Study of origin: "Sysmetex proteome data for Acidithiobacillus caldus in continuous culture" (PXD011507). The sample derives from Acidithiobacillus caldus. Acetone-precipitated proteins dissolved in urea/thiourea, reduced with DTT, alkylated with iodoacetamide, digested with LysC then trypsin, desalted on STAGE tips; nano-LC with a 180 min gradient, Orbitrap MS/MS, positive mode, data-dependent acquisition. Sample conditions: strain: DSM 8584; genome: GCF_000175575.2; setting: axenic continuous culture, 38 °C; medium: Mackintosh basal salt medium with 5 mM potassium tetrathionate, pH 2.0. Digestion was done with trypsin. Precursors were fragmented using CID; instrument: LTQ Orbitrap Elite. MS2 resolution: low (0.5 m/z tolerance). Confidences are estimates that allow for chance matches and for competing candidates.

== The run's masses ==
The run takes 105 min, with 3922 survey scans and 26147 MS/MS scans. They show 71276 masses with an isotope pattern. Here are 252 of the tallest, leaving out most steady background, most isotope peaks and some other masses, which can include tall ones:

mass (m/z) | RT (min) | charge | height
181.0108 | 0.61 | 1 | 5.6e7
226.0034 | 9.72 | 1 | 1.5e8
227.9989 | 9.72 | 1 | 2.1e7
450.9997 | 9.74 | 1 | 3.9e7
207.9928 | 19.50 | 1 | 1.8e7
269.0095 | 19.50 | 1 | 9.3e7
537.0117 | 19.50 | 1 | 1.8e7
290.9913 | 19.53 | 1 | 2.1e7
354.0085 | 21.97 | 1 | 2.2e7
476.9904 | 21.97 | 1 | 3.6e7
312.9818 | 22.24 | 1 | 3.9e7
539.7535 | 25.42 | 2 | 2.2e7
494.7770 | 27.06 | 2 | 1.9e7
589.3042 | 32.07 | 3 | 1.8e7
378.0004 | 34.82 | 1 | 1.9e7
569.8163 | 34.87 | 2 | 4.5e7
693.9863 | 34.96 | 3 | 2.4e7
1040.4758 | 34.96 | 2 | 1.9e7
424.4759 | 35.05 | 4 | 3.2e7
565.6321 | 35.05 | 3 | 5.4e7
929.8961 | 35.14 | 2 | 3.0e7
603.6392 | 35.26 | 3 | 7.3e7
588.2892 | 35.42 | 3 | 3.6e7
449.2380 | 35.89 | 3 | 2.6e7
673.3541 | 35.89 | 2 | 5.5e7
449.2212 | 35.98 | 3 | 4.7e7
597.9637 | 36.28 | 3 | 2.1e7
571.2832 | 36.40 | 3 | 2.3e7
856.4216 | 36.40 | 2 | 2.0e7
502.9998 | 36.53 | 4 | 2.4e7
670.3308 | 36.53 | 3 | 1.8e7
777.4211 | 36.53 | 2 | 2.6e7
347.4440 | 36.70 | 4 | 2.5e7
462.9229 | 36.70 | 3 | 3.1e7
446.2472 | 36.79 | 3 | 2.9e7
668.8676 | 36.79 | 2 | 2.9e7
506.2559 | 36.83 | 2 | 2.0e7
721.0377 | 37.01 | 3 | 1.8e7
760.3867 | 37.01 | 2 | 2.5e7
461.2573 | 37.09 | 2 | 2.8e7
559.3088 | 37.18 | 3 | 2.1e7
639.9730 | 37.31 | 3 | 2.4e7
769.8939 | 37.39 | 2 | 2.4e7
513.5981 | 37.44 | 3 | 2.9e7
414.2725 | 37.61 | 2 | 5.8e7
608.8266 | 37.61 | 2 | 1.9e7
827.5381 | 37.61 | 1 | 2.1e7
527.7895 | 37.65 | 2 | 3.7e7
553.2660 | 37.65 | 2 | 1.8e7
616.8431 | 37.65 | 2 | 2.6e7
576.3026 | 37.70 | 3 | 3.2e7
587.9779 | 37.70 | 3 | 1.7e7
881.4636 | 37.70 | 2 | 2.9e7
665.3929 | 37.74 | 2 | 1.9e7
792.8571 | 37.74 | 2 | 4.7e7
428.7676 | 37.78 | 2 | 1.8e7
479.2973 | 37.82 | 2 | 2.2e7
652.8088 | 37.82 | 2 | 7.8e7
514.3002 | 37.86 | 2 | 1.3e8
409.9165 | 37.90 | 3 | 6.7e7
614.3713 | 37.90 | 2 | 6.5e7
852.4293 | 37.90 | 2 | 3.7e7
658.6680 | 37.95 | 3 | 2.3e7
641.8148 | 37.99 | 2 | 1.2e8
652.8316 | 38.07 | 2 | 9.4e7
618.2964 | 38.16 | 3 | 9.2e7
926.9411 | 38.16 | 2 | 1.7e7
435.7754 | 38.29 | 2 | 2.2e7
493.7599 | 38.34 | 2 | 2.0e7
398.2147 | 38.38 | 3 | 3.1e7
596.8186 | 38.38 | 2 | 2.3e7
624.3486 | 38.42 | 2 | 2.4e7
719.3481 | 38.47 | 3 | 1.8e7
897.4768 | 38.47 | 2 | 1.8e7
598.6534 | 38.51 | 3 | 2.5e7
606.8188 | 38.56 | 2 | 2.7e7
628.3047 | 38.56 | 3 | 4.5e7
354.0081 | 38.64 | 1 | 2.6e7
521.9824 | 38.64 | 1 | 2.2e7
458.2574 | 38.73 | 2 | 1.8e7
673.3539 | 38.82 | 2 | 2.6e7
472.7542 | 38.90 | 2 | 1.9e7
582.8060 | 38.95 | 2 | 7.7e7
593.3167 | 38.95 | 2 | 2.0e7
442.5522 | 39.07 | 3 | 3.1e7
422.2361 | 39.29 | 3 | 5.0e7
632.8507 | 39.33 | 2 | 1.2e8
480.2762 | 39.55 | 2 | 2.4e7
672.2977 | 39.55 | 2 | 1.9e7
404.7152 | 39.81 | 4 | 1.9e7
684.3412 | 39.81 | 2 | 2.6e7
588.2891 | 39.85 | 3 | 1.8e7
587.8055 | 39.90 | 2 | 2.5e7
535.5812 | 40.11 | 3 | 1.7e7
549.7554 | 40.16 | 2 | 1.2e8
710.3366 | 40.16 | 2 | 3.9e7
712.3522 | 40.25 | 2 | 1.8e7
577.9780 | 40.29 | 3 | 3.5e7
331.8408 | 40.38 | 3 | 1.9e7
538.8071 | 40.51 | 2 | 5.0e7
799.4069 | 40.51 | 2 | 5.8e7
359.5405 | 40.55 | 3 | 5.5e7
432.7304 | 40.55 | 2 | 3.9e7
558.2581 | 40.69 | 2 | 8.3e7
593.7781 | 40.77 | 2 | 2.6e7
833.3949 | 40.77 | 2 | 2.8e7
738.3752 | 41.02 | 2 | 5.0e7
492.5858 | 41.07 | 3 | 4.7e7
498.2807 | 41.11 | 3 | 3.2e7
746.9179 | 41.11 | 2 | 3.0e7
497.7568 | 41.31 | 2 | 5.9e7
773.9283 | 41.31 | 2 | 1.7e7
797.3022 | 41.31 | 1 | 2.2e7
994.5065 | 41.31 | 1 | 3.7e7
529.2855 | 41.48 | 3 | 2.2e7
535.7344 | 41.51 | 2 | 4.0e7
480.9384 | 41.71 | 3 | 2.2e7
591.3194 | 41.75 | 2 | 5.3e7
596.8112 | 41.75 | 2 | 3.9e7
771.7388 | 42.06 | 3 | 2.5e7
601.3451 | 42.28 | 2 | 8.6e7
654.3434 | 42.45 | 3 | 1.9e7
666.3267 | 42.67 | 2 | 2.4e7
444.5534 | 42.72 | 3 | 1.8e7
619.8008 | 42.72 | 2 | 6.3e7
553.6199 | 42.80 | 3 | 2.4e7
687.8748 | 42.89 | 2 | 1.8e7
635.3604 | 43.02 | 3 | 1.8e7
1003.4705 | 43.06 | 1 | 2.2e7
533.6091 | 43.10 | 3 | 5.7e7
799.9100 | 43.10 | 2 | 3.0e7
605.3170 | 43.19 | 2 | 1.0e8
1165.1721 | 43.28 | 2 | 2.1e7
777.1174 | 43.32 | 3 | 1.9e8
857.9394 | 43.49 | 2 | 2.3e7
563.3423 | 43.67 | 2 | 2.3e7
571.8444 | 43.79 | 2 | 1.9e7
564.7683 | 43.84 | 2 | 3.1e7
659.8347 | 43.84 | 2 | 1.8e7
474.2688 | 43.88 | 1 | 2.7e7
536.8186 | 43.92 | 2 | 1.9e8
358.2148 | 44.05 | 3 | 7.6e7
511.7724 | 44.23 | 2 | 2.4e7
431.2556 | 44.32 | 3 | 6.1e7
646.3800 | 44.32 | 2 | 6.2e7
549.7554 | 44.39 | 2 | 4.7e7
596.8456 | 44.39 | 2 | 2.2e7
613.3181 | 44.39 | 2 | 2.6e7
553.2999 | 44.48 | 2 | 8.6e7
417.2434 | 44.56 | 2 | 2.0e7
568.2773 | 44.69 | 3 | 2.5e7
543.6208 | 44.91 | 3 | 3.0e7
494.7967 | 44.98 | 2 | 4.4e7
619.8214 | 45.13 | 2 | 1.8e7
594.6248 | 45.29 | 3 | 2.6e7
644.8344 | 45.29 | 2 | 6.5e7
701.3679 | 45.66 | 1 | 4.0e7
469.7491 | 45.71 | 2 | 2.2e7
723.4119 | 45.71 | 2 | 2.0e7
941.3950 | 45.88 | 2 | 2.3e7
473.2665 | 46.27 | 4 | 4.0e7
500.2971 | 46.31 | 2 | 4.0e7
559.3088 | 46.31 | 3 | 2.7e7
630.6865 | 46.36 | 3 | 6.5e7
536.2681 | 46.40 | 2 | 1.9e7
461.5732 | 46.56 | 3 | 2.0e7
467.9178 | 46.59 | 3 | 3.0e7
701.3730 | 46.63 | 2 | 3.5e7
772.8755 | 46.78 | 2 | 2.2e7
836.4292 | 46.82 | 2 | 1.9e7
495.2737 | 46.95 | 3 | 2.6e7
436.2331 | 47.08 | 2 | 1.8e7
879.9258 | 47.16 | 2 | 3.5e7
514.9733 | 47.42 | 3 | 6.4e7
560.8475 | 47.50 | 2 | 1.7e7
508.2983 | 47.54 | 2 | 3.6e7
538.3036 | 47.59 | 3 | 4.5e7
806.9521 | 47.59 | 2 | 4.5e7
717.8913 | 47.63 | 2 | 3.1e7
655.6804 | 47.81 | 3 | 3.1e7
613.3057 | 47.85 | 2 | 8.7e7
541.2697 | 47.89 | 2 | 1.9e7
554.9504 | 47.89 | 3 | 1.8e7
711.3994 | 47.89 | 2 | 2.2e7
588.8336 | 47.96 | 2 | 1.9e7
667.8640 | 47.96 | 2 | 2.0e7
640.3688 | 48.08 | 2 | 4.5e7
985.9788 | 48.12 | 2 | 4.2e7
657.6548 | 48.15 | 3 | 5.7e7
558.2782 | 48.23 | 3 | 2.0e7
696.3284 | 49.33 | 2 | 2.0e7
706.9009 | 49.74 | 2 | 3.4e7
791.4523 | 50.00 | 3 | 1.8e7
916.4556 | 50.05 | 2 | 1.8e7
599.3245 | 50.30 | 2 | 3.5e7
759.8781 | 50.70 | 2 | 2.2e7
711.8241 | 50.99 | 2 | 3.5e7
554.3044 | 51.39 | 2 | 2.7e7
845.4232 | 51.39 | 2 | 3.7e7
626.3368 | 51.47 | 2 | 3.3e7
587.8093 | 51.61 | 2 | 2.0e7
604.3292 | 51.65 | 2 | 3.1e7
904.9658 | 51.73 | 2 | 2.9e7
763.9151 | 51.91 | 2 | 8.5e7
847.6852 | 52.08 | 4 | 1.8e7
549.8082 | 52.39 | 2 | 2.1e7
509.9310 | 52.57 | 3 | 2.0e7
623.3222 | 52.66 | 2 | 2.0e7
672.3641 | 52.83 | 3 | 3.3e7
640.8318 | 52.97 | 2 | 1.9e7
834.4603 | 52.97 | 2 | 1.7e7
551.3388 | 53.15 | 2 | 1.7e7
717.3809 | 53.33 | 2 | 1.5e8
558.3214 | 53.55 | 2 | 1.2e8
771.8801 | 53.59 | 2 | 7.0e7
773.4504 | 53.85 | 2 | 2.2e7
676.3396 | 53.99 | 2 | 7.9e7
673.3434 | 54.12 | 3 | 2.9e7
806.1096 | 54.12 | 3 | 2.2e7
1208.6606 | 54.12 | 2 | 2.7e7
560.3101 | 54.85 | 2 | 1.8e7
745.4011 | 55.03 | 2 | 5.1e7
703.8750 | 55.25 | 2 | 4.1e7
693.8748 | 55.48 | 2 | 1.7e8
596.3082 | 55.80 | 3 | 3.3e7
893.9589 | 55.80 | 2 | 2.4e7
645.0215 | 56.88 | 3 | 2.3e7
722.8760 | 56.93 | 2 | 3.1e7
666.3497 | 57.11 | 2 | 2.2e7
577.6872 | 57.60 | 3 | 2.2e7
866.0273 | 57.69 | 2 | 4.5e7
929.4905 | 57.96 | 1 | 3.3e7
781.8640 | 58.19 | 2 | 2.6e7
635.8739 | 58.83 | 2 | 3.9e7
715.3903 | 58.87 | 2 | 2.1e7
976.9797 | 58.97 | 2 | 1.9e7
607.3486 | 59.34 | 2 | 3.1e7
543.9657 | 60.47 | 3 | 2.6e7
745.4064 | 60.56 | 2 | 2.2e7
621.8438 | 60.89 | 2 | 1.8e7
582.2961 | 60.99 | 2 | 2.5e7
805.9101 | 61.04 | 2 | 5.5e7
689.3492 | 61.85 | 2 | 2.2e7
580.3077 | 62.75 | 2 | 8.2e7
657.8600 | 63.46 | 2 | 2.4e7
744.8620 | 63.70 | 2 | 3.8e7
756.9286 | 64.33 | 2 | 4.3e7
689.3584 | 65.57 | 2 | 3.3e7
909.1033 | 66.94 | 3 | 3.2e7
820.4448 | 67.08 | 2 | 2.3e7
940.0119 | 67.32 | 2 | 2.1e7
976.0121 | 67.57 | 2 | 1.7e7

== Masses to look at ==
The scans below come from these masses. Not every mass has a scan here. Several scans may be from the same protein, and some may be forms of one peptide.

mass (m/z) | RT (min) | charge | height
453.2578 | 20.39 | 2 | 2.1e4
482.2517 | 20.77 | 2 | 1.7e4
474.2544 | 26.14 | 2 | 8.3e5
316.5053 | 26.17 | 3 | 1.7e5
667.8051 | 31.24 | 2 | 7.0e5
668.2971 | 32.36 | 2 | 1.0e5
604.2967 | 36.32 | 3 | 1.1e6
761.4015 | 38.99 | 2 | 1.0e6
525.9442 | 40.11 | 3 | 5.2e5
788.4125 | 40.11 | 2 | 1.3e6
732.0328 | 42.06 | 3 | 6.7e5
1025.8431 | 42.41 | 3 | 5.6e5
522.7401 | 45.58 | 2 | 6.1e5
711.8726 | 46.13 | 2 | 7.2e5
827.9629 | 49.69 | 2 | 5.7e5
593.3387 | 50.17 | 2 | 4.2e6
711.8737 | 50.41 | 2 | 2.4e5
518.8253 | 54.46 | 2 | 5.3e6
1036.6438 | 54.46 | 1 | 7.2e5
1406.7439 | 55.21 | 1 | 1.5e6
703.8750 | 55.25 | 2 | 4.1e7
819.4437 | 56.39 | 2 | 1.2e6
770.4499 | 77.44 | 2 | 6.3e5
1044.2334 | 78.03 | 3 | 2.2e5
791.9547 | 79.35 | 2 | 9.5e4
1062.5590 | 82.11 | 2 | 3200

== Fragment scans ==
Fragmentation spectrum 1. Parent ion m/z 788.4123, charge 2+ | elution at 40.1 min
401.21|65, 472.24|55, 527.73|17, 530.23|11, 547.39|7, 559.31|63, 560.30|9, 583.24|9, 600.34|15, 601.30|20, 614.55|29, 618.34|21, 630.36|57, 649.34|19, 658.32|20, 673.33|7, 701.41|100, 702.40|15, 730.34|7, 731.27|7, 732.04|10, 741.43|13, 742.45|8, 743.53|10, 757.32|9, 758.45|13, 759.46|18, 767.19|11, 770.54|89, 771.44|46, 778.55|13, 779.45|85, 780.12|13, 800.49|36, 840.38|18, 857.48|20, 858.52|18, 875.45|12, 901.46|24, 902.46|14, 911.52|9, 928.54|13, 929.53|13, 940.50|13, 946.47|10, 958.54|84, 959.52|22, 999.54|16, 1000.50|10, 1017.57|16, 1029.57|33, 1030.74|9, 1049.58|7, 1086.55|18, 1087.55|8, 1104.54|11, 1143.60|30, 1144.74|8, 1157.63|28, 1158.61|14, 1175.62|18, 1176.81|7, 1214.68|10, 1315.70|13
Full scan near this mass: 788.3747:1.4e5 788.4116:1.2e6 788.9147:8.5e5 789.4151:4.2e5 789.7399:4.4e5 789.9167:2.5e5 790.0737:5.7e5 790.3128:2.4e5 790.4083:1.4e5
Hits:
* IFTANAGTVAASAPER	0.99
Source protein: Zinc-ribbon domain-containing protein (BAE30_13565, A0A1E7YSW0)
Marked peaks:
* 401.21 = y3
* 472.24 = y4
* 530.23 = b5-17
* 547.39 = b5
* 559.31 = y5
* 560.30 = y5 13C
* 600.34 = b6-18
* 601.30 = b6-17
* 618.34 = b6
* 630.36 = y6
* 658.32 = b7-17
* 701.41 = y7
* 702.40 = y7 13C
* 732.04 = y15^2
* 758.45 = b8-18
* 759.46 = b8-17
* 779.45 = precursor-18^2
* 800.49 = y8
* 857.48 = b9-18
* 875.45 = b9
* 901.46 = y9
* 902.46 = y9 13C
* 928.54 = b10-18
* 940.50 = y10-18
* 946.47 = b10
* 958.54 = y10
* 959.52 = y10 13C
* 999.54 = b11-18
* 1017.57 = b11
* 1029.57 = y11
* 1030.74 = y11 13C
* 1086.55 = b12-18
* 1104.54 = b12
* 1143.60 = y12
* 1144.74 = y12 13C
* 1157.63 = b13-18
* 1175.62 = b13
* 1176.81 = b13 13C
* 1214.68 = y13
* 1315.70 = y14

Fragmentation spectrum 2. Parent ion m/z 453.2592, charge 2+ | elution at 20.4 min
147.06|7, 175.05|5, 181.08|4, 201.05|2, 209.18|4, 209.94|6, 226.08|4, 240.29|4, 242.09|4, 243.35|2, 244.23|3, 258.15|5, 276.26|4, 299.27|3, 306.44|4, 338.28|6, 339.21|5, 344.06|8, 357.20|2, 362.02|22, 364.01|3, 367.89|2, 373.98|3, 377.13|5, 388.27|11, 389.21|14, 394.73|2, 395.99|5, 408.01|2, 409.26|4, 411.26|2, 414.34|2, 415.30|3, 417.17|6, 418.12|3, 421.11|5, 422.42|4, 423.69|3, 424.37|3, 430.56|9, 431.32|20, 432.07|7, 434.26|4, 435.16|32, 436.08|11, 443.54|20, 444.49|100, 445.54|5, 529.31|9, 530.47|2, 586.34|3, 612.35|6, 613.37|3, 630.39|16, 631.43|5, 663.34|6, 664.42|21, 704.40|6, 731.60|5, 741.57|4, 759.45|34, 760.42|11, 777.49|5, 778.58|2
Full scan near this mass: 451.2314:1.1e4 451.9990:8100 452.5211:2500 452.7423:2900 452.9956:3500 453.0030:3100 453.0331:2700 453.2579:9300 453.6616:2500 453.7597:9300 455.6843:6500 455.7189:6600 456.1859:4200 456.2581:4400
Hits:
* RSLTATEK	0.98
Source protein: Stringent starvation protein A (BAE27_07705, A0A1E7YVZ5)
Marked peaks:
* 147.06 = y1
* 226.08 = b2-18
* 244.23 = b2
* 258.15 = y2-18
* 276.26 = y2
* 357.20 = b3
* 377.13 = y3
* 431.32 = y4-17
* 444.49 = precursor-18^2
* 529.31 = b5
* 530.47 = b5 13C
* 612.35 = b6-18
* 630.39 = b6
* 631.43 = b6 13C
* 759.45 = b7
* 760.42 = b7 13C

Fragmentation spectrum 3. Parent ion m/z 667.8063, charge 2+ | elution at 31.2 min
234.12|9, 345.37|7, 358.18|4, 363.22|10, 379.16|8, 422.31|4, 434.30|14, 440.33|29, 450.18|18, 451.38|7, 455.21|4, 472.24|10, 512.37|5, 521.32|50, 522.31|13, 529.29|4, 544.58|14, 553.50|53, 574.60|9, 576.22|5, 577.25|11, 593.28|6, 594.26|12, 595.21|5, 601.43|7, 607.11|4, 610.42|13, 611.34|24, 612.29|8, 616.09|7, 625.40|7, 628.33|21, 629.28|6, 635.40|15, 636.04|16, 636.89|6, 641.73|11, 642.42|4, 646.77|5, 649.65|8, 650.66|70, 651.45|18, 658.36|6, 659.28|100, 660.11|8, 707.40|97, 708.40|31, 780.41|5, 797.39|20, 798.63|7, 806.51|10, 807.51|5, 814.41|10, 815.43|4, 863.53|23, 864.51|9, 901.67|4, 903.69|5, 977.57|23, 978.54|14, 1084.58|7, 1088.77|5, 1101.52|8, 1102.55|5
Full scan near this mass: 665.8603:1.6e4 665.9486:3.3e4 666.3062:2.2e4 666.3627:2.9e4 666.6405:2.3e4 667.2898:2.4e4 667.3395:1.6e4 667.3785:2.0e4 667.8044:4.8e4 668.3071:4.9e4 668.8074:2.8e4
Hits:
* DNQNGVWSAESK	0.99
Source protein: Thiosulfate oxidation carrier complex protein SoxZ (BAE27_09550, A0A1E7YWF7)
Marked peaks:
* 234.12 = y2
* 358.18 = b3
* 363.22 = y3
* 434.30 = y4
* 455.21 = b4-17
* 472.24 = b4
* 512.37 = b5-17
* 521.32 = y5
* 522.31 = y5 13C
* 529.29 = b5
* 553.50 = y10^2
* 610.42 = y11^2 or b6-18
* 611.34 = b6-17
* 612.29 = b6-17 13C
* 628.33 = b6
* 629.28 = b6 13C
* 659.28 = precursor-18^2
* 707.40 = y6
* 708.40 = y6 13C
* 797.39 = b7-17
* 806.51 = y7
* 807.51 = y7 13C
* 814.41 = b7
* 815.43 = b7 13C
* 863.53 = y8
* 864.51 = y8 13C
* 977.57 = y9
* 978.54 = y9 13C
* 1084.58 = b10-17
* 1101.52 = b10
* 1102.55 = b10 13C

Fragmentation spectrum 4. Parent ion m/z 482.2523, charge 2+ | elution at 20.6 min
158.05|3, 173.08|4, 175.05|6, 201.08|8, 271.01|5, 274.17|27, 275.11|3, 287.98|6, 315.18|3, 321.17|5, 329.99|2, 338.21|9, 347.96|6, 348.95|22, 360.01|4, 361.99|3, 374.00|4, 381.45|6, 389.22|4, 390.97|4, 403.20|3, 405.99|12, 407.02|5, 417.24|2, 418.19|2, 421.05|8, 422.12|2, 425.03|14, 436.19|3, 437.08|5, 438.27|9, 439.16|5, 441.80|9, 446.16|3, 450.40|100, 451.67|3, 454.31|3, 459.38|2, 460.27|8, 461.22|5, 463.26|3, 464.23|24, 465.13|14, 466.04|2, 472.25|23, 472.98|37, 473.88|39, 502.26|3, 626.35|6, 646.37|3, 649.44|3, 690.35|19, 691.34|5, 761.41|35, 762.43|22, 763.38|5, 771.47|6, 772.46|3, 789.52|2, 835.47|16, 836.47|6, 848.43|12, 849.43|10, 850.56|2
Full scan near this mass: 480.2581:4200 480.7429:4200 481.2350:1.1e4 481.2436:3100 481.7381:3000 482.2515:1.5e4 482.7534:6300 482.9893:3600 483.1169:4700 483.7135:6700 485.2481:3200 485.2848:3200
Hits:
* KGEM(+15.99)VEVR	0.99
Source protein: Thiosulfate oxidation carrier complex protein SoxZ (BAE27_09550, A0A1E7YWF7)
Marked peaks:
* 175.05 = y1
* 274.17 = y2
* 315.18 = b3
* 403.20 = y3
* 472.98 = precursor-18^2
* 502.26 = y4
* 649.44 = y5
* 690.35 = b6
* 691.34 = b6 13C
* 761.41 = y6-17 or a7
* 771.47 = b7-18
* 789.52 = b7
* 835.47 = y7
* 836.47 = y7 13C

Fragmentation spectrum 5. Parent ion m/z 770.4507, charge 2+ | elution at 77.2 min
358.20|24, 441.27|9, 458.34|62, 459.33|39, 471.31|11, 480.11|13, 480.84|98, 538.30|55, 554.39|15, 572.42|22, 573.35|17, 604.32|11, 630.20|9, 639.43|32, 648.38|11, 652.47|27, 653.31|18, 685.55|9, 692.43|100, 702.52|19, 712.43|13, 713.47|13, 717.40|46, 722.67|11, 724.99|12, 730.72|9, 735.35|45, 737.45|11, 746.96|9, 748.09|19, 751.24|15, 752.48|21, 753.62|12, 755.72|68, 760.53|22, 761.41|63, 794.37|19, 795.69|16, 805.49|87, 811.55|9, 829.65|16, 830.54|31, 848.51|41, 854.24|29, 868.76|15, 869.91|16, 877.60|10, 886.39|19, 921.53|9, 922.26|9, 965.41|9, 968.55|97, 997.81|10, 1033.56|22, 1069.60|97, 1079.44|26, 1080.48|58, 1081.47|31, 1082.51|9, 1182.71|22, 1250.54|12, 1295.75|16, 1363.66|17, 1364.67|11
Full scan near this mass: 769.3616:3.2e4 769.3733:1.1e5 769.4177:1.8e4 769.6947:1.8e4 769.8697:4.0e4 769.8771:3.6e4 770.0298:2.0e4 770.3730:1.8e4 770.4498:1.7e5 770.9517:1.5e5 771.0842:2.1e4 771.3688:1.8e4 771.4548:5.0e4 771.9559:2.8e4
Hits:
* LMLLTYLPTYALK	0.99
Source protein: DUF302 domain-containing protein (BAE27_09560, A0A1E7YLN0)
Marked peaks:
* 358.20 = b3
* 471.31 = b4
* 554.39 = b5-18
* 572.42 = b5
* 648.38 = y11^2
* 692.43 = y6
* 717.40 = b6-18
* 735.35 = b6
* 761.41 = precursor-18^2
* 805.49 = y7
* 830.54 = b7-18
* 848.51 = b7
* 968.55 = y8
* 1069.60 = y9
* 1182.71 = y10
* 1295.75 = y11

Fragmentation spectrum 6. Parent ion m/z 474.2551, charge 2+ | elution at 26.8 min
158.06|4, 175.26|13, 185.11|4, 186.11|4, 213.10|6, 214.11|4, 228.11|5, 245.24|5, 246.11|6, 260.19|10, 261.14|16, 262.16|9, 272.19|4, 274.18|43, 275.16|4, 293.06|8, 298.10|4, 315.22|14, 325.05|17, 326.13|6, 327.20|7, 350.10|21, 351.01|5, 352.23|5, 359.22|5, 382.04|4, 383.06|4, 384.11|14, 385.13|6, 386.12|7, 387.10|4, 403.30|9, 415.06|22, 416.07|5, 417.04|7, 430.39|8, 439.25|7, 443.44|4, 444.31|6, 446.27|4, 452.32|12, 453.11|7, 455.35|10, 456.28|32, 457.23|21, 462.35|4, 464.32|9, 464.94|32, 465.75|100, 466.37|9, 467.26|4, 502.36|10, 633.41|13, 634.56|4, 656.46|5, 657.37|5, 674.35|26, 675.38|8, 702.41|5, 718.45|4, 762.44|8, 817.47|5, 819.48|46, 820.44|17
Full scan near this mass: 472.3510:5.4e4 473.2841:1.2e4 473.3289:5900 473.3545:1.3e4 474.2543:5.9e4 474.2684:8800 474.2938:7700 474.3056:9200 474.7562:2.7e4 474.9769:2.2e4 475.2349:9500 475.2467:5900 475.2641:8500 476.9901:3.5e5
Compared with scan 4, the neutral mass is about 15.99 Da lighter. Recurring here: scan 4's b3, y1, y2, y3 and y4. Moved by the same mass: that scan's b6 to 674.35, y5 to 633.41, y7 to 819.48.
Hits:
* KGEMVEVR	0.99
Source protein: Thiosulfate oxidation carrier complex protein SoxZ (BAE27_09550, A0A1E7YWF7)
Marked peaks:
* 175.26 = y1
* 274.18 = y2
* 298.10 = b3-17
* 315.22 = b3
* 403.30 = y3
* 446.27 = b4
* 465.75 = precursor-18^2
* 502.36 = y4
* 633.41 = y5
* 634.56 = y5 13C
* 656.46 = b6-18
* 674.35 = b6
* 675.38 = b6 13C
* 762.44 = y6
* 819.48 = y7
* 820.44 = y7 13C

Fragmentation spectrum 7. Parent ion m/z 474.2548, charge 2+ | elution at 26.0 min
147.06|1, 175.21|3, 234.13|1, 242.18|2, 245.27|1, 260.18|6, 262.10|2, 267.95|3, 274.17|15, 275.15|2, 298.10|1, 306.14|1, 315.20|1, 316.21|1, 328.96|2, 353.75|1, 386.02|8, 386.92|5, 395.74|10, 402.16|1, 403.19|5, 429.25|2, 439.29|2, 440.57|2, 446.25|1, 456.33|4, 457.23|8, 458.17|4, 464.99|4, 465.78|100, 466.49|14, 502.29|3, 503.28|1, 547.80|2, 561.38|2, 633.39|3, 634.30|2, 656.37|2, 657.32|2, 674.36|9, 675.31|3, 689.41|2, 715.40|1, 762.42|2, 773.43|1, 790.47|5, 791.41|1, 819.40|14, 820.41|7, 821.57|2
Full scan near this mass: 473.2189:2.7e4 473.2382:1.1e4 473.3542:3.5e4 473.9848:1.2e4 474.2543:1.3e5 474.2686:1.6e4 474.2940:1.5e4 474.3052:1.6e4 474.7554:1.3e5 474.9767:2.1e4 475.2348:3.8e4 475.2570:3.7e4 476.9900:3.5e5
The same precursor as scan 6. Shared peaks include that scan's b6, y1, y2, y3, y4, y5, y6 and y7.
Hits:
* KGEMVEVR	0.99
Source protein: Thiosulfate oxidation carrier complex protein SoxZ (BAE27_09550, A0A1E7YWF7)
Marked peaks:
* 175.21 = y1
* 274.17 = y2
* 403.19 = y3
* 502.29 = y4
* 633.39 = y5
* 674.36 = b6
* 675.31 = b6 13C
* 762.42 = y6
* 819.40 = y7
* 820.41 = y7 13C

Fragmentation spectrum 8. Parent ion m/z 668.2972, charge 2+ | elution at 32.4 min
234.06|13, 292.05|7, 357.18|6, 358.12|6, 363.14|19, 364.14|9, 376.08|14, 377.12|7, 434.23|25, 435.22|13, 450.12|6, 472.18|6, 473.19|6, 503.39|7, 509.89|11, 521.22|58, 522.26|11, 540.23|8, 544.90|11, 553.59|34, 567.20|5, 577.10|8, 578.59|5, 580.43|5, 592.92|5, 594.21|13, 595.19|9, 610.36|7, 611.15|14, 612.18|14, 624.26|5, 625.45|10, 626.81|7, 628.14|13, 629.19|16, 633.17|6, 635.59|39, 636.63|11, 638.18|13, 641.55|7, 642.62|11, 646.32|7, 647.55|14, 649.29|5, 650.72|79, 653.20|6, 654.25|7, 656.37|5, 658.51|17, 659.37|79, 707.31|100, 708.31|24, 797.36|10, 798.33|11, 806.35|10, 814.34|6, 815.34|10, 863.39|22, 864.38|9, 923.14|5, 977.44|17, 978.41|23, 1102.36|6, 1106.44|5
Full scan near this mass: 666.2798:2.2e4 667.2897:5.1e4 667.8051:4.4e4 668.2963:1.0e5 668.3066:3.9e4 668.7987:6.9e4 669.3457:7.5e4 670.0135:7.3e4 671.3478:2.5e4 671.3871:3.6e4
Relative to scan 3, this peptide measures about 0.98 Da heavier. Recurring here: scan 3's y2, y3, y4, y5, y6, y7, y8 and y10^2.
Hits:
* DNQN(+0.98)GVWSAESK	0.95
Source protein: Thiosulfate oxidation carrier complex protein SoxZ (BAE27_09550, A0A1E7YWF7)
Marked peaks:
* 234.06 = y2
* 358.12 = b3
* 363.14 = y3
* 434.23 = y4
* 473.19 = b4
* 521.22 = y5
* 522.26 = y5 13C
* 544.90 = y10-18^2
* 553.59 = y10^2
* 611.15 = b6-18 or y11^2
* 629.19 = b6
* 659.37 = precursor-18^2
* 707.31 = y6
* 708.31 = y6 13C
* 797.36 = b7-18
* 798.33 = b7-17
* 806.35 = y7
* 815.34 = b7
* 863.39 = y8
* 864.38 = y8 13C
* 978.41 = y9
* 1102.36 = b10
* 1106.44 = y10

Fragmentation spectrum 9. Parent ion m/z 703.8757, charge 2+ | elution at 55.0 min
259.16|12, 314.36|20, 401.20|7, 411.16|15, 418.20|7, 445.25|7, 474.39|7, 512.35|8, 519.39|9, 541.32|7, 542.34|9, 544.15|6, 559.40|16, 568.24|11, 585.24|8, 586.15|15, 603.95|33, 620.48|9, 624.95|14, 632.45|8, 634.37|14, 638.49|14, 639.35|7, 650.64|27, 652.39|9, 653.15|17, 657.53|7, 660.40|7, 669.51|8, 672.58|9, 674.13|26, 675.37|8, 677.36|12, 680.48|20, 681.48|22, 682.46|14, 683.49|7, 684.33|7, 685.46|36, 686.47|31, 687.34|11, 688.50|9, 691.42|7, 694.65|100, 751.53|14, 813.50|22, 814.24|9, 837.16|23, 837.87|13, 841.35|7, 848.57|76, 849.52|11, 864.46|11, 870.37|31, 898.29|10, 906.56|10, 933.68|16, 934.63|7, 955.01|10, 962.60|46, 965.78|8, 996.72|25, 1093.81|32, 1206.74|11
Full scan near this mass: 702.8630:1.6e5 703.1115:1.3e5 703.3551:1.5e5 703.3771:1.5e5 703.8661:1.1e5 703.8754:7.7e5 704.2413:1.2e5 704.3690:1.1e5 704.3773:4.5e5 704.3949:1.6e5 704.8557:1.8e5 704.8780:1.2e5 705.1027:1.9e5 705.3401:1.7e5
Hits:
* SLIMNPMTTGLTK	0.99
Source protein: Thiosulfate oxidation carrier complex protein SoxZ (BAE27_09550, A0A1E7YWF7)
Marked peaks:
* 314.36 = b3
* 445.25 = b4
* 519.39 = y5
* 541.32 = b5-18
* 542.34 = b5-17
* 559.40 = b5
* 603.95 = y11^2
* 620.48 = y6
* 638.49 = b6-18
* 660.40 = y12^2
* 694.65 = precursor-18^2
* 751.53 = y7
* 848.57 = y8
* 849.52 = y8 13C
* 962.60 = y9
* 1093.81 = y10
* 1206.74 = y11

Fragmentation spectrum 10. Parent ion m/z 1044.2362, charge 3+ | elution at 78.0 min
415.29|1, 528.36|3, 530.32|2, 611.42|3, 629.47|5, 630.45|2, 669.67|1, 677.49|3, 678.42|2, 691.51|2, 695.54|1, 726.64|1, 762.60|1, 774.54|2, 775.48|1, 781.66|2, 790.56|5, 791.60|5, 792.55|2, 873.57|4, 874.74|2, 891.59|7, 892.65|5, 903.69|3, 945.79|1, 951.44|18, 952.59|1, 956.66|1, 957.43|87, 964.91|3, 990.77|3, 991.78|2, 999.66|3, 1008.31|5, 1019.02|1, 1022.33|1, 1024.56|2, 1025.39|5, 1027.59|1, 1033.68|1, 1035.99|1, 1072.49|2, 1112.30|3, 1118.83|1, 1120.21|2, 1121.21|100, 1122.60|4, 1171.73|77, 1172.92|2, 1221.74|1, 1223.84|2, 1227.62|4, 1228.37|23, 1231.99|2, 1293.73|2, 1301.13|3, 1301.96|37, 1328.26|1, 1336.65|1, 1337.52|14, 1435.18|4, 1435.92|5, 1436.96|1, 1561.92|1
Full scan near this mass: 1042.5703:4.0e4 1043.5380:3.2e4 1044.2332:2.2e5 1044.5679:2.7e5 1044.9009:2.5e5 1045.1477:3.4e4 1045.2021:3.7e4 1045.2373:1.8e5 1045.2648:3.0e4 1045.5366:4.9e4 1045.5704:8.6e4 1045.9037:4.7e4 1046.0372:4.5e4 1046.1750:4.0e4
Hits:
* YVPVAFLTPQSPAEAAAWLQSPHPLQALK	0.90
Source protein: Disulfide isomerase (BAE30_01305, A0A1E7Z2H4)
Marked peaks:
* 530.32 = b5
* 611.42 = y17^3
* 677.49 = b6
* 790.56 = b7
* 873.57 = b8-18
* 874.74 = b8-18 13C
* 891.59 = b8
* 903.69 = y8
* 964.91 = y18^2
* 990.77 = y9
* 991.78 = y9 13C
* 1008.31 = y19^2
* 1227.62 = y23^2
* 1435.18 = y27^2

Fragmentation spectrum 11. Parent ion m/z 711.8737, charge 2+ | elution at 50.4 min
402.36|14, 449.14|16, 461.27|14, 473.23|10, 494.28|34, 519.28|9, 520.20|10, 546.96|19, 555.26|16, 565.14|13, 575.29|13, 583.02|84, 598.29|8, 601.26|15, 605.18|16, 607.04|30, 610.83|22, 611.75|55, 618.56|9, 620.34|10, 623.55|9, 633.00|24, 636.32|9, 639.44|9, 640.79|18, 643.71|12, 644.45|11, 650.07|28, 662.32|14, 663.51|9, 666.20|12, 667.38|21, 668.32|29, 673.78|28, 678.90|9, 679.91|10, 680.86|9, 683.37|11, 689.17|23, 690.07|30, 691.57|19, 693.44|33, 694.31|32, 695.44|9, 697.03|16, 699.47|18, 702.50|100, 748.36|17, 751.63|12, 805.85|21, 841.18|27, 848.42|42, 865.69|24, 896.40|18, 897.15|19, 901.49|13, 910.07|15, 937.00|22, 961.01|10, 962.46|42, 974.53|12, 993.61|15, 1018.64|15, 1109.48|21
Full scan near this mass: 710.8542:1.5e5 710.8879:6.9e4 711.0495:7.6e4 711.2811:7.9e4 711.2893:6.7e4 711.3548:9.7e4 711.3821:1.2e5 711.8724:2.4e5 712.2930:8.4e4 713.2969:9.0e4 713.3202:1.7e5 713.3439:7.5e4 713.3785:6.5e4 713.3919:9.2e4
Against scan 9, the neutral mass is about 16.00 Da heavier. Recurring here: scan 9's y5, y6, y8 and y9. Shifted by that mass, divided by the ion's charge: that scan's b4 to 461.27, b5 to 575.29, y10 to 1109.48, y11^2 to 611.75.
Hits:
* SLIM(+15.99)NPMTTGLTK	0.99
Source protein: Thiosulfate oxidation carrier complex protein SoxZ (BAE27_09550, A0A1E7YWF7)
Marked peaks:
* 461.27 = b4
* 519.28 = y5
* 575.29 = b5
* 611.75 = y11^2
* 620.34 = y6
* 702.50 = precursor-18^2
* 848.42 = y8
* 962.46 = y9
* 1109.48 = y10

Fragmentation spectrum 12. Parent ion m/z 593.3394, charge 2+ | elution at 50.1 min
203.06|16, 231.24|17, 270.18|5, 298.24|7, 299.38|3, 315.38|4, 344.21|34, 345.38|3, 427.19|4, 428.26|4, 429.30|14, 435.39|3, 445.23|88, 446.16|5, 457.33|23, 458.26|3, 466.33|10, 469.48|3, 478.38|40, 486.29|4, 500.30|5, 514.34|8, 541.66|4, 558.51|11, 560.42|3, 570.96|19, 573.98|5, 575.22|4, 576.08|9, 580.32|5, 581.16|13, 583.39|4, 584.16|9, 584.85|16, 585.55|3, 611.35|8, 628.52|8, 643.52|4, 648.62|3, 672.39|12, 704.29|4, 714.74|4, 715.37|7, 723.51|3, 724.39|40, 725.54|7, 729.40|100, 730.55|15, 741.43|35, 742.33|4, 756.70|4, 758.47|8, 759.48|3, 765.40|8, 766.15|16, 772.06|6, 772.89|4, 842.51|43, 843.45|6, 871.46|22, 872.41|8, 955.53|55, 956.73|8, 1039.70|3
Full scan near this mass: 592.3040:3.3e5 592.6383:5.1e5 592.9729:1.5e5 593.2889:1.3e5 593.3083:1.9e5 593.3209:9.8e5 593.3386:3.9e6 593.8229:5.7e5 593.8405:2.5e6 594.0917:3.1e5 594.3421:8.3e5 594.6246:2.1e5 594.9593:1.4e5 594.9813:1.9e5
Hits:
* MVLLGNLPSNK	0.99
Source protein: Zinc-ribbon domain-containing protein (BAE30_13565, A0A1E7YSW0)
Marked peaks:
* 203.06 = a2
* 231.24 = b2
* 344.21 = b3
* 427.19 = y4-18
* 428.26 = y4-17
* 429.30 = a4
* 445.23 = y4
* 446.16 = y4 13C
* 457.33 = b4
* 458.26 = b4 13C
* 478.38 = y9^2
* 486.29 = a5
* 514.34 = b5
* 558.51 = y5
* 584.16 = precursor-18^2
* 611.35 = b6-17
* 672.39 = y6
* 723.51 = b7-18
* 724.39 = b7-17
* 725.54 = b7-17 13C
* 729.40 = y7
* 730.55 = y7 13C
* 741.43 = b7
* 742.33 = b7 13C
* 842.51 = y8
* 843.45 = y8 13C
* 955.53 = y9
* 1039.70 = b10

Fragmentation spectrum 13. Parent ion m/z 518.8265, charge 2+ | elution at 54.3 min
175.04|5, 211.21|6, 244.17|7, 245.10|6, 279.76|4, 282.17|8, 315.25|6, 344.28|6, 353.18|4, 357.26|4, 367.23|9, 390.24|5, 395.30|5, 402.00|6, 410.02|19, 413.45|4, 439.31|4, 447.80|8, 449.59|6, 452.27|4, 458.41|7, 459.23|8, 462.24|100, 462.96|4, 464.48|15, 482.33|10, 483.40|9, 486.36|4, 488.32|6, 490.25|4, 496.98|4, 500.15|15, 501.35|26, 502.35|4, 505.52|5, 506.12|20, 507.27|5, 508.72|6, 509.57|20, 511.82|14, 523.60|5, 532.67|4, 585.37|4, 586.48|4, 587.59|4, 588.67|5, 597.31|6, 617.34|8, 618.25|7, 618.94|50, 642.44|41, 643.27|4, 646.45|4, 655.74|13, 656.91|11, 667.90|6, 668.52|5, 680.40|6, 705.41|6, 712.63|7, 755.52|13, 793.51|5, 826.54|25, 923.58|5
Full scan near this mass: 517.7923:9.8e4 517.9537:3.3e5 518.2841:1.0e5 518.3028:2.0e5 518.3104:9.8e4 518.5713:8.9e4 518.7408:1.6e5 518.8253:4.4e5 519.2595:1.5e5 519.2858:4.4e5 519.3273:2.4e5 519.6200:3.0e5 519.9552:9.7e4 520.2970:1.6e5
Hits:
* LPALGVELPK	0.99
Source protein: Stringent starvation protein A (BAE27_07705, A0A1E7YVZ5)
Marked peaks:
* 211.21 = b2
* 244.17 = y2
* 282.17 = b3
* 357.26 = y3
* 367.23 = a4
* 395.30 = b4
* 452.27 = b5
* 462.24 = y9^2
* 486.36 = y4
* 585.37 = y5
* 642.44 = y6
* 643.27 = y6 13C
* 680.40 = b7
* 755.52 = y7
* 793.51 = b8
* 826.54 = y8
* 923.58 = y9

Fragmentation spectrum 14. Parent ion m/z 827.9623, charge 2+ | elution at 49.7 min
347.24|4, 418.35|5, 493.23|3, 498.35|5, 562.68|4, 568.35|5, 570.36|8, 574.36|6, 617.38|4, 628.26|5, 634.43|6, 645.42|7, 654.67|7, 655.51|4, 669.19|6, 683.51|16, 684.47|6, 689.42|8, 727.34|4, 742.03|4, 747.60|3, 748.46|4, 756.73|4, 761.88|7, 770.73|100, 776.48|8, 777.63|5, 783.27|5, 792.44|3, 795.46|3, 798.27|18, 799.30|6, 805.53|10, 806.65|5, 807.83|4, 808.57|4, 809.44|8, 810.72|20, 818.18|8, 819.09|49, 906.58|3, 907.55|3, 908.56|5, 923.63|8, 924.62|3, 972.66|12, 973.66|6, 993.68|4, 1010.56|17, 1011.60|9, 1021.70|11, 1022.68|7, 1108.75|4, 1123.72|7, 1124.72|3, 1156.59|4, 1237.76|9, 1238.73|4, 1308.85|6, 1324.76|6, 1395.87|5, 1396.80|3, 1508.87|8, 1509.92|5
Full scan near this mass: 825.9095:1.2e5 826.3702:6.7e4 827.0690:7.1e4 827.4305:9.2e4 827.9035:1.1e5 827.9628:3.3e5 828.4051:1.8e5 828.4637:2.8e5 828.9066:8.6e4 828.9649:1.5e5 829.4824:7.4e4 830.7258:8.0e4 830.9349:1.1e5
Hits:
* DGAIGRIPGAISEASLK	0.99
Source protein: Disulfide isomerase (BAE30_01305, A0A1E7Z2H4)
Marked peaks:
* 347.24 = y3
* 418.35 = y4
* 570.36 = b6
* 617.38 = y6-17
* 634.43 = y6
* 683.51 = b7
* 684.47 = b7 13C
* 742.03 = y15^2
* 747.60 = y7
* 770.73 = y16^2
* 819.09 = precursor-18^2
* 908.56 = b10
* 972.66 = y10
* 973.66 = y10 13C
* 993.68 = a11
* 1021.70 = b11
* 1022.68 = b11 13C
* 1108.75 = b12
* 1237.76 = b13
* 1238.73 = b13 13C
* 1308.85 = b14
* 1395.87 = b15
* 1396.80 = b15 13C
* 1508.87 = b16
* 1509.92 = b16 13C

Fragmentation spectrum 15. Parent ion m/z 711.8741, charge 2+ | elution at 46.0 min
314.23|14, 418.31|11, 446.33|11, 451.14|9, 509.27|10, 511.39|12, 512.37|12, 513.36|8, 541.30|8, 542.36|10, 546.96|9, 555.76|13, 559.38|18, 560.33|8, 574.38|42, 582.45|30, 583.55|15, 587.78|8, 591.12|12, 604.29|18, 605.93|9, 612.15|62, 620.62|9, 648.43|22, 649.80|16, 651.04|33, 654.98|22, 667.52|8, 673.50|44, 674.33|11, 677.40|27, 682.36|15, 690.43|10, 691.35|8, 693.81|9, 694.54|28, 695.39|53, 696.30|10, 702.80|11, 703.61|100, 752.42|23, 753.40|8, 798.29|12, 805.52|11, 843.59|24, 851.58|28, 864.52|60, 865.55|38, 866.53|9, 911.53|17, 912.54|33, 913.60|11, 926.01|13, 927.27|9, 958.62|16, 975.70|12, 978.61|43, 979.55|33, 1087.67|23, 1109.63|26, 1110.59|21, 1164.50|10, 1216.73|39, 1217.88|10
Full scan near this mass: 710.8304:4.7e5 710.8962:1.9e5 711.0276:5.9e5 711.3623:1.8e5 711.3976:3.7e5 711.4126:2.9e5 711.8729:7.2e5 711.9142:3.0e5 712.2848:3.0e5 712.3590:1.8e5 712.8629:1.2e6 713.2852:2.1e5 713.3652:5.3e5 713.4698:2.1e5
Same precursor as scan 11, but 4 min earlier. A modification may sit on another residue here, which would move the fragments between the two sites. The peaks in common include that scan's y6, y10 and y11^2.
Hits:
* SLIMNPM(+15.99)TTGLTK	0.99
Source protein: Thiosulfate oxidation carrier complex protein SoxZ (BAE27_09550, A0A1E7YWF7)
Marked peaks:
* 314.23 = b3
* 418.31 = y4
* 541.30 = b5-18
* 542.36 = b5-17
* 559.38 = b5
* 560.33 = b5 13C
* 612.15 = y11^2
* 620.62 = y6
* 702.80 = precursor-18^2
* 864.52 = y8
* 865.55 = y8 13C
* 978.61 = y9
* 979.55 = y9 13C
* 1109.63 = y10
* 1110.59 = y10 13C

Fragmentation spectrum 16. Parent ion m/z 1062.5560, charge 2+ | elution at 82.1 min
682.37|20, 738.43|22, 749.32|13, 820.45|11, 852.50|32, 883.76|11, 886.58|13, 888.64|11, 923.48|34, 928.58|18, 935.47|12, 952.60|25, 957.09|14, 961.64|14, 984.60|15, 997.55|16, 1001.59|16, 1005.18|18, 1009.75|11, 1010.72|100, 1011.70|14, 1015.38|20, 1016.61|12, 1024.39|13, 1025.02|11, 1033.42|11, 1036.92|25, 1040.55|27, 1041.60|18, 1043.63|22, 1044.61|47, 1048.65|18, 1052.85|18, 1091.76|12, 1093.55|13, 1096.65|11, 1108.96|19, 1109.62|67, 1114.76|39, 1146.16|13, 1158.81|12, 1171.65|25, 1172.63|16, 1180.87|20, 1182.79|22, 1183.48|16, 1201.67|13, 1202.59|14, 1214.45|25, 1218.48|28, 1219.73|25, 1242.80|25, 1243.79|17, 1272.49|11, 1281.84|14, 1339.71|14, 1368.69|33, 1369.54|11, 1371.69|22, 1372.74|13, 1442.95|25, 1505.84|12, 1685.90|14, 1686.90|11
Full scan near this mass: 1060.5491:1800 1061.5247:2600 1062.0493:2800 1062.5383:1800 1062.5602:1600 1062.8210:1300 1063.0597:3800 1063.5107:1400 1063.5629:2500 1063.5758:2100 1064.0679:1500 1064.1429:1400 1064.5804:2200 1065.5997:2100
Hits:
* LLDIDWSTAVSANPYLAFK	0.90
Source protein: Thiosulfate oxidation carrier complex protein SoxZ (BAE27_09550, A0A1E7YWF7)
Marked peaks:
* 738.43 = y6 or b6-18
* 852.50 = y7
* 923.48 = y8
* 997.55 = b9-18
* 1010.72 = y9
* 1011.70 = y9 13C
* 1096.65 = b10-18
* 1109.62 = y10
* 1114.76 = b10
* 1201.67 = b11
* 1281.84 = y12
* 1368.69 = y13
* 1369.54 = y13 13C

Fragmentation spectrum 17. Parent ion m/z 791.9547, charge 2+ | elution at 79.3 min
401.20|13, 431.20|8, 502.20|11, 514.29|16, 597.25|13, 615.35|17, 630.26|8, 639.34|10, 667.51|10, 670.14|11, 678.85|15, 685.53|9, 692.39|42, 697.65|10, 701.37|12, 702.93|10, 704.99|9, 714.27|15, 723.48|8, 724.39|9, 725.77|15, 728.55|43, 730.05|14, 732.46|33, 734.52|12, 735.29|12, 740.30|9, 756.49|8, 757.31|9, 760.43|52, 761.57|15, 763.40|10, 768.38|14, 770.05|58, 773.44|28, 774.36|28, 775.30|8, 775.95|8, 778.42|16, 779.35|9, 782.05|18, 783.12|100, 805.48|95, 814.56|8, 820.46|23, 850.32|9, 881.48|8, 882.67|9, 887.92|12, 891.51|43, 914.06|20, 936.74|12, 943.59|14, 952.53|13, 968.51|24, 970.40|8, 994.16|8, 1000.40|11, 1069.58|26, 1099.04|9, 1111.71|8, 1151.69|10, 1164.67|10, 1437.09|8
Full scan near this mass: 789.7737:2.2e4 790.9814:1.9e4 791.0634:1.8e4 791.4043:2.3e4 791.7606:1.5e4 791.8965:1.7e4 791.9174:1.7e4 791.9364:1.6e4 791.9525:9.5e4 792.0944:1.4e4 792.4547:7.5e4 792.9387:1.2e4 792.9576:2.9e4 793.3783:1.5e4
Against scan 5, the neutral mass is about 43.01 Da heavier. Recurring here: scan 5's y6, y7, y8 and y9. Moved by the same mass: that scan's b3 to 401.20, b4 to 514.29, b5 to 615.35, b6 to 778.42, b7 to 891.51.
Hits:
* (+43.01)-LMLLTYLPTYALK	0.85
Source protein: DUF302 domain-containing protein (BAE27_09560, A0A1E7YLN0)
Marked peaks:
* 401.20 = b3
* 514.29 = b4
* 597.25 = b5-18
* 615.35 = b5
* 692.39 = y6
* 760.43 = b6-18
* 761.57 = b6-18 13C
* 778.42 = b6
* 779.35 = b6 13C
* 783.12 = precursor-18^2
* 805.48 = y7
* 891.51 = b7
* 968.51 = y8
* 970.40 = b8-18
* 1069.58 = y9
* 1164.67 = y10-18

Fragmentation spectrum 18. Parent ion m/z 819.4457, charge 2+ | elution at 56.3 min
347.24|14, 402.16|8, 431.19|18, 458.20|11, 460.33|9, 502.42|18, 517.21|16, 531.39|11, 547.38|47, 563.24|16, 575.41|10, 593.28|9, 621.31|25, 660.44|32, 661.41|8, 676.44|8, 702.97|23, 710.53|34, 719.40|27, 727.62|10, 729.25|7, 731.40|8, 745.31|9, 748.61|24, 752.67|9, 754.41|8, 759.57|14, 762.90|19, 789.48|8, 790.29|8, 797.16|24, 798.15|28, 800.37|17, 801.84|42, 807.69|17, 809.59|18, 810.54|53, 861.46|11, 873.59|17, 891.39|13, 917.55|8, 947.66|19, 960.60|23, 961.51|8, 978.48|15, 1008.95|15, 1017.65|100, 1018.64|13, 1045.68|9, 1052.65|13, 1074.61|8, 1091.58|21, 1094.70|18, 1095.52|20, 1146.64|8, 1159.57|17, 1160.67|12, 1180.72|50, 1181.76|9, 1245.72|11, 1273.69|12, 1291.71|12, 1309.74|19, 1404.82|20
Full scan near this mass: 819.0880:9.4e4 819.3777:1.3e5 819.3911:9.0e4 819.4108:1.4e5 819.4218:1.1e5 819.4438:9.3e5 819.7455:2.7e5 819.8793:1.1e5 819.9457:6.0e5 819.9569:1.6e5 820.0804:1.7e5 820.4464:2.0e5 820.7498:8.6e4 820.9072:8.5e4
Hits:
* LSQEYGSNVISIISK	0.99
Source protein: Zinc-ribbon domain-containing protein (BAE30_13565, A0A1E7YSW0)
Marked peaks:
* 347.24 = y3
* 458.20 = b4
* 460.33 = y4
* 547.38 = y5
* 593.28 = a5
* 621.31 = b5
* 660.44 = y6
* 710.53 = y13-18^2
* 719.40 = y13^2
* 759.57 = y7
* 762.90 = y14^2
* 810.54 = precursor-18^2
* 861.46 = b8-18
* 873.59 = y8
* 960.60 = y9
* 978.48 = b9
* 1017.65 = y10
* 1018.64 = y10 13C
* 1074.61 = b10-17
* 1091.58 = b10
* 1180.72 = y11
* 1181.76 = y11 13C
* 1273.69 = b12-18
* 1291.71 = b12
* 1309.74 = y12
* 1404.82 = b13

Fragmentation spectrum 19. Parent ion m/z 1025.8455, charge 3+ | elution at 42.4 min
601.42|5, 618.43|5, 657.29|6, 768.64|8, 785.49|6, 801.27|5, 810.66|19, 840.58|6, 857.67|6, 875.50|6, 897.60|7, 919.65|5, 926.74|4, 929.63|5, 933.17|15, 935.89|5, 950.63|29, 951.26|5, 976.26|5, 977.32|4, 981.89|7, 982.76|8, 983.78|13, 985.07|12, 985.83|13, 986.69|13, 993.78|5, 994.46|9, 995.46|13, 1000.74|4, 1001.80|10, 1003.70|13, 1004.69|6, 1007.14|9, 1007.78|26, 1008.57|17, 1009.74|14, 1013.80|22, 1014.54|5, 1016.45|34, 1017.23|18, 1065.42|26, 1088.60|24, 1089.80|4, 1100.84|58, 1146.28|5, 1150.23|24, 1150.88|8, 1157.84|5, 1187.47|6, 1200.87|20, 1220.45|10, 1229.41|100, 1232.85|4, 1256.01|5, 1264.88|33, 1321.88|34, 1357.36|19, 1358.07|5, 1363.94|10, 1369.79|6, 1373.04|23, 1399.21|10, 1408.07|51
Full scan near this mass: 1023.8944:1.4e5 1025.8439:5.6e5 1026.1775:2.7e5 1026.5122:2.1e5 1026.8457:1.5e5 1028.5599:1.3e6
Hits:
* IFTANAGTVAASAPERDAGSVSTDQPTGAPSK via the M+1 peak	0.99
Source protein: Zinc-ribbon domain-containing protein (BAE30_13565, A0A1E7YSW0)
Marked peaks:
* 618.43 = b6
* 785.49 = y8
* 875.50 = b9
* 950.63 = y19^2
* 985.07 = b21-18^2
* 985.83 = y20^2 or b21-17^2
* 994.46 = b21^2
* 1065.42 = y22^2
* 1088.60 = y11
* 1089.80 = y11 13C
* 1100.84 = y23^2
* 1150.23 = y24^2
* 1187.47 = y12
* 1200.87 = y25^2 or b25-18^2
* 1229.41 = y26^2
* 1264.88 = y27^2
* 1321.88 = y28^2
* 1357.36 = y29^2
* 1363.94 = b29-18^2
* 1373.04 = b29^2
* 1408.07 = y30^2

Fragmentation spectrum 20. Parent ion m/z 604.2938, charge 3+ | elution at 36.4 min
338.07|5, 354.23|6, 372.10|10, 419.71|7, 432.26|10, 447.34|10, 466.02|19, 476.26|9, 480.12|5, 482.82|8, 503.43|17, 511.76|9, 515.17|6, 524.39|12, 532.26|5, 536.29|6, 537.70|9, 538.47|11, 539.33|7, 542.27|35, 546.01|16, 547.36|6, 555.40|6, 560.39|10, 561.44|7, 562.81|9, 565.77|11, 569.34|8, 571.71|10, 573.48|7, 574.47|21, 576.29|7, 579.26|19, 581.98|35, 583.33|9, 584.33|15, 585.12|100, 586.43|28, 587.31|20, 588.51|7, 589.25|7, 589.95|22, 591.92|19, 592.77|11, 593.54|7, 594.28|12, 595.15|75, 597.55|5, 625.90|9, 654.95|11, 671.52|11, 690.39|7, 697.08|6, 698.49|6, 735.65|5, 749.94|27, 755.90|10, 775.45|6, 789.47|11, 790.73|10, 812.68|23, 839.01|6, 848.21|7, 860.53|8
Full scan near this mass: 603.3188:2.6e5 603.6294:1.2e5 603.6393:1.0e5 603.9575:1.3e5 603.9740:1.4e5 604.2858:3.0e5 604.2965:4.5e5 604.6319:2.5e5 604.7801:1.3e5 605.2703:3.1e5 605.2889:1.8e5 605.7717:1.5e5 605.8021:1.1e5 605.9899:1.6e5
Hits: no confident match

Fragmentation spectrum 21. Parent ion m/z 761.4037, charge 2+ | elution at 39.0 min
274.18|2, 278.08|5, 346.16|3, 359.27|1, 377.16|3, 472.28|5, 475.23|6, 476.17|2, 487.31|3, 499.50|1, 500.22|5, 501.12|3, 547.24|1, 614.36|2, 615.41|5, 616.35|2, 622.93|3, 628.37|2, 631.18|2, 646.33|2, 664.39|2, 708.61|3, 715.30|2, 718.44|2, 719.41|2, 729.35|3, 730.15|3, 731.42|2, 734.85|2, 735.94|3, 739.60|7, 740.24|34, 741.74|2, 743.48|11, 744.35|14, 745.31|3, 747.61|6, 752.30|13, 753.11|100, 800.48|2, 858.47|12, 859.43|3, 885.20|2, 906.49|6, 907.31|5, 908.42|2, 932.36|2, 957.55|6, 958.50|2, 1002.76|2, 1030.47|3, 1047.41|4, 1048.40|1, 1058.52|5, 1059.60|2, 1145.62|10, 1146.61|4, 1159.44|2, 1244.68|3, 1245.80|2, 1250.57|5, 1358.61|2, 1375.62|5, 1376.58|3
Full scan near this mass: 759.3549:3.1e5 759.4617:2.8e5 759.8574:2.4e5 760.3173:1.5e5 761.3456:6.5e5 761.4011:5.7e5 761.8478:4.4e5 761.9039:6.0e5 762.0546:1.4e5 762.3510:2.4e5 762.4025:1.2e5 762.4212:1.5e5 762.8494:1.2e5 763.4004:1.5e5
Hits:
* YNVSTVNEQQVIK	0.99
Source protein: Zinc-ribbon domain-containing protein (BAE30_13565, A0A1E7YSW0)
Marked peaks:
* 278.08 = b2
* 377.16 = b3
* 487.31 = y4
* 547.24 = b5-18
* 615.41 = y5
* 616.35 = y5 13C
* 622.93 = y11^2
* 646.33 = b6-18
* 744.35 = y6
* 745.31 = y6 13C
* 752.30 = precursor-18^2
* 858.47 = y7
* 859.43 = y7 13C
* 957.55 = y8
* 958.50 = y8 13C
* 1058.52 = y9
* 1059.60 = y9 13C
* 1145.62 = y10
* 1244.68 = y11
* 1245.80 = y11 13C
* 1375.62 = b12
* 1376.58 = b12 13C

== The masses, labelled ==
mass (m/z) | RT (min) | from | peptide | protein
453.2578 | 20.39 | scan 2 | RSLTATEK | Stringent starvation protein A (A0A1E7YVZ5)
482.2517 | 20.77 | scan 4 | KGEM(+15.99)VEVR | Thiosulfate oxidation carrier complex protein SoxZ (A0A1E7YWF7)
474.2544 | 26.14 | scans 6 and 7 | KGEMVEVR | Thiosulfate oxidation carrier complex protein SoxZ (A0A1E7YWF7)
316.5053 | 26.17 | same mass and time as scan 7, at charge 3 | KGEMVEVR | Thiosulfate oxidation carrier complex protein SoxZ (A0A1E7YWF7)
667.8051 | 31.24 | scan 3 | DNQNGVWSAESK | Thiosulfate oxidation carrier complex protein SoxZ (A0A1E7YWF7)
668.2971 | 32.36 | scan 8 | DNQN(+0.98)GVWSAESK | Thiosulfate oxidation carrier complex protein SoxZ (A0A1E7YWF7)
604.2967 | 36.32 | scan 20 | not assigned | -
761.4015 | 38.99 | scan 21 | YNVSTVNEQQVIK | Zinc-ribbon domain-containing protein (A0A1E7YSW0)
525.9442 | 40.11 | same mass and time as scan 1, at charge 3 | IFTANAGTVAASAPER | Zinc-ribbon domain-containing protein (A0A1E7YSW0)
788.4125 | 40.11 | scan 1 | IFTANAGTVAASAPER | Zinc-ribbon domain-containing protein (A0A1E7YSW0)
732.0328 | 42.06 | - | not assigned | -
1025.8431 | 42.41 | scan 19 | IFTANAGTVAASAPERDAGSVSTDQPTGAPSK via the M+1 peak | Zinc-ribbon domain-containing protein (A0A1E7YSW0)
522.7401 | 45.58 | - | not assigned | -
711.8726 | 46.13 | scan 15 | SLIMNPM(+15.99)TTGLTK | Thiosulfate oxidation carrier complex protein SoxZ (A0A1E7YWF7)
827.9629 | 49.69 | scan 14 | DGAIGRIPGAISEASLK | Disulfide isomerase (A0A1E7Z2H4)
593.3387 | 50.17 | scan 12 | MVLLGNLPSNK | Zinc-ribbon domain-containing protein (A0A1E7YSW0)
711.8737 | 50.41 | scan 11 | SLIM(+15.99)NPMTTGLTK | Thiosulfate oxidation carrier complex protein SoxZ (A0A1E7YWF7)
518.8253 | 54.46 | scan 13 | LPALGVELPK | Stringent starvation protein A (A0A1E7YVZ5)
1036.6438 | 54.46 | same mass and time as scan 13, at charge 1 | LPALGVELPK | Stringent starvation protein A (A0A1E7YVZ5)
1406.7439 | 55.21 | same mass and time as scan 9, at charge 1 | SLIMNPMTTGLTK | Thiosulfate oxidation carrier complex protein SoxZ (A0A1E7YWF7)
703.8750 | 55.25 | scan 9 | SLIMNPMTTGLTK | Thiosulfate oxidation carrier complex protein SoxZ (A0A1E7YWF7)
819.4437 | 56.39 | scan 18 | LSQEYGSNVISIISK | Zinc-ribbon domain-containing protein (A0A1E7YSW0)
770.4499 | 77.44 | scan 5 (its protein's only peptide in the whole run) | LMLLTYLPTYALK | DUF302 domain-containing protein (A0A1E7YLN0) (rests on one peptide)
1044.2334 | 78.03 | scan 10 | YVPVAFLTPQSPAEAAAWLQSPHPLQALK | Disulfide isomerase (A0A1E7Z2H4)
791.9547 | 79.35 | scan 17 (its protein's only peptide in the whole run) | (+43.01)-LMLLTYLPTYALK | DUF302 domain-containing protein (A0A1E7YLN0) (rests on one peptide)
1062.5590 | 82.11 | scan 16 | LLDIDWSTAVSANPYLAFK | Thiosulfate oxidation carrier complex protein SoxZ (A0A1E7YWF7)

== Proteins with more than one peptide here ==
- Scans 1, 12, 18, 19 and 21: 5 peptides of Zinc-ribbon domain-containing protein (BAE30_13565, A0A1E7YSW0). These scans cover residues 58-68, 80-107 and 219-250 of its 276 residues.
- Scans 2 and 13: 2 peptides of Stringent starvation protein A (BAE27_07705, A0A1E7YVZ5). These scans cover residues 167-176 and 196-203 of its 206 residues.
- Scans 3, 4, 6, 7, 8, 9, 11, 15 and 16: 4 peptides of Thiosulfate oxidation carrier complex protein SoxZ (BAE27_09550, A0A1E7YWF7). These scans cover residues 18-38, 62-80 and 95-106 of its 110 residues.
- Scans 10 and 14: 2 peptides of Disulfide isomerase (BAE30_01305, A0A1E7Z2H4). These scans cover residues 100-128 and 183-199 of its 210 residues.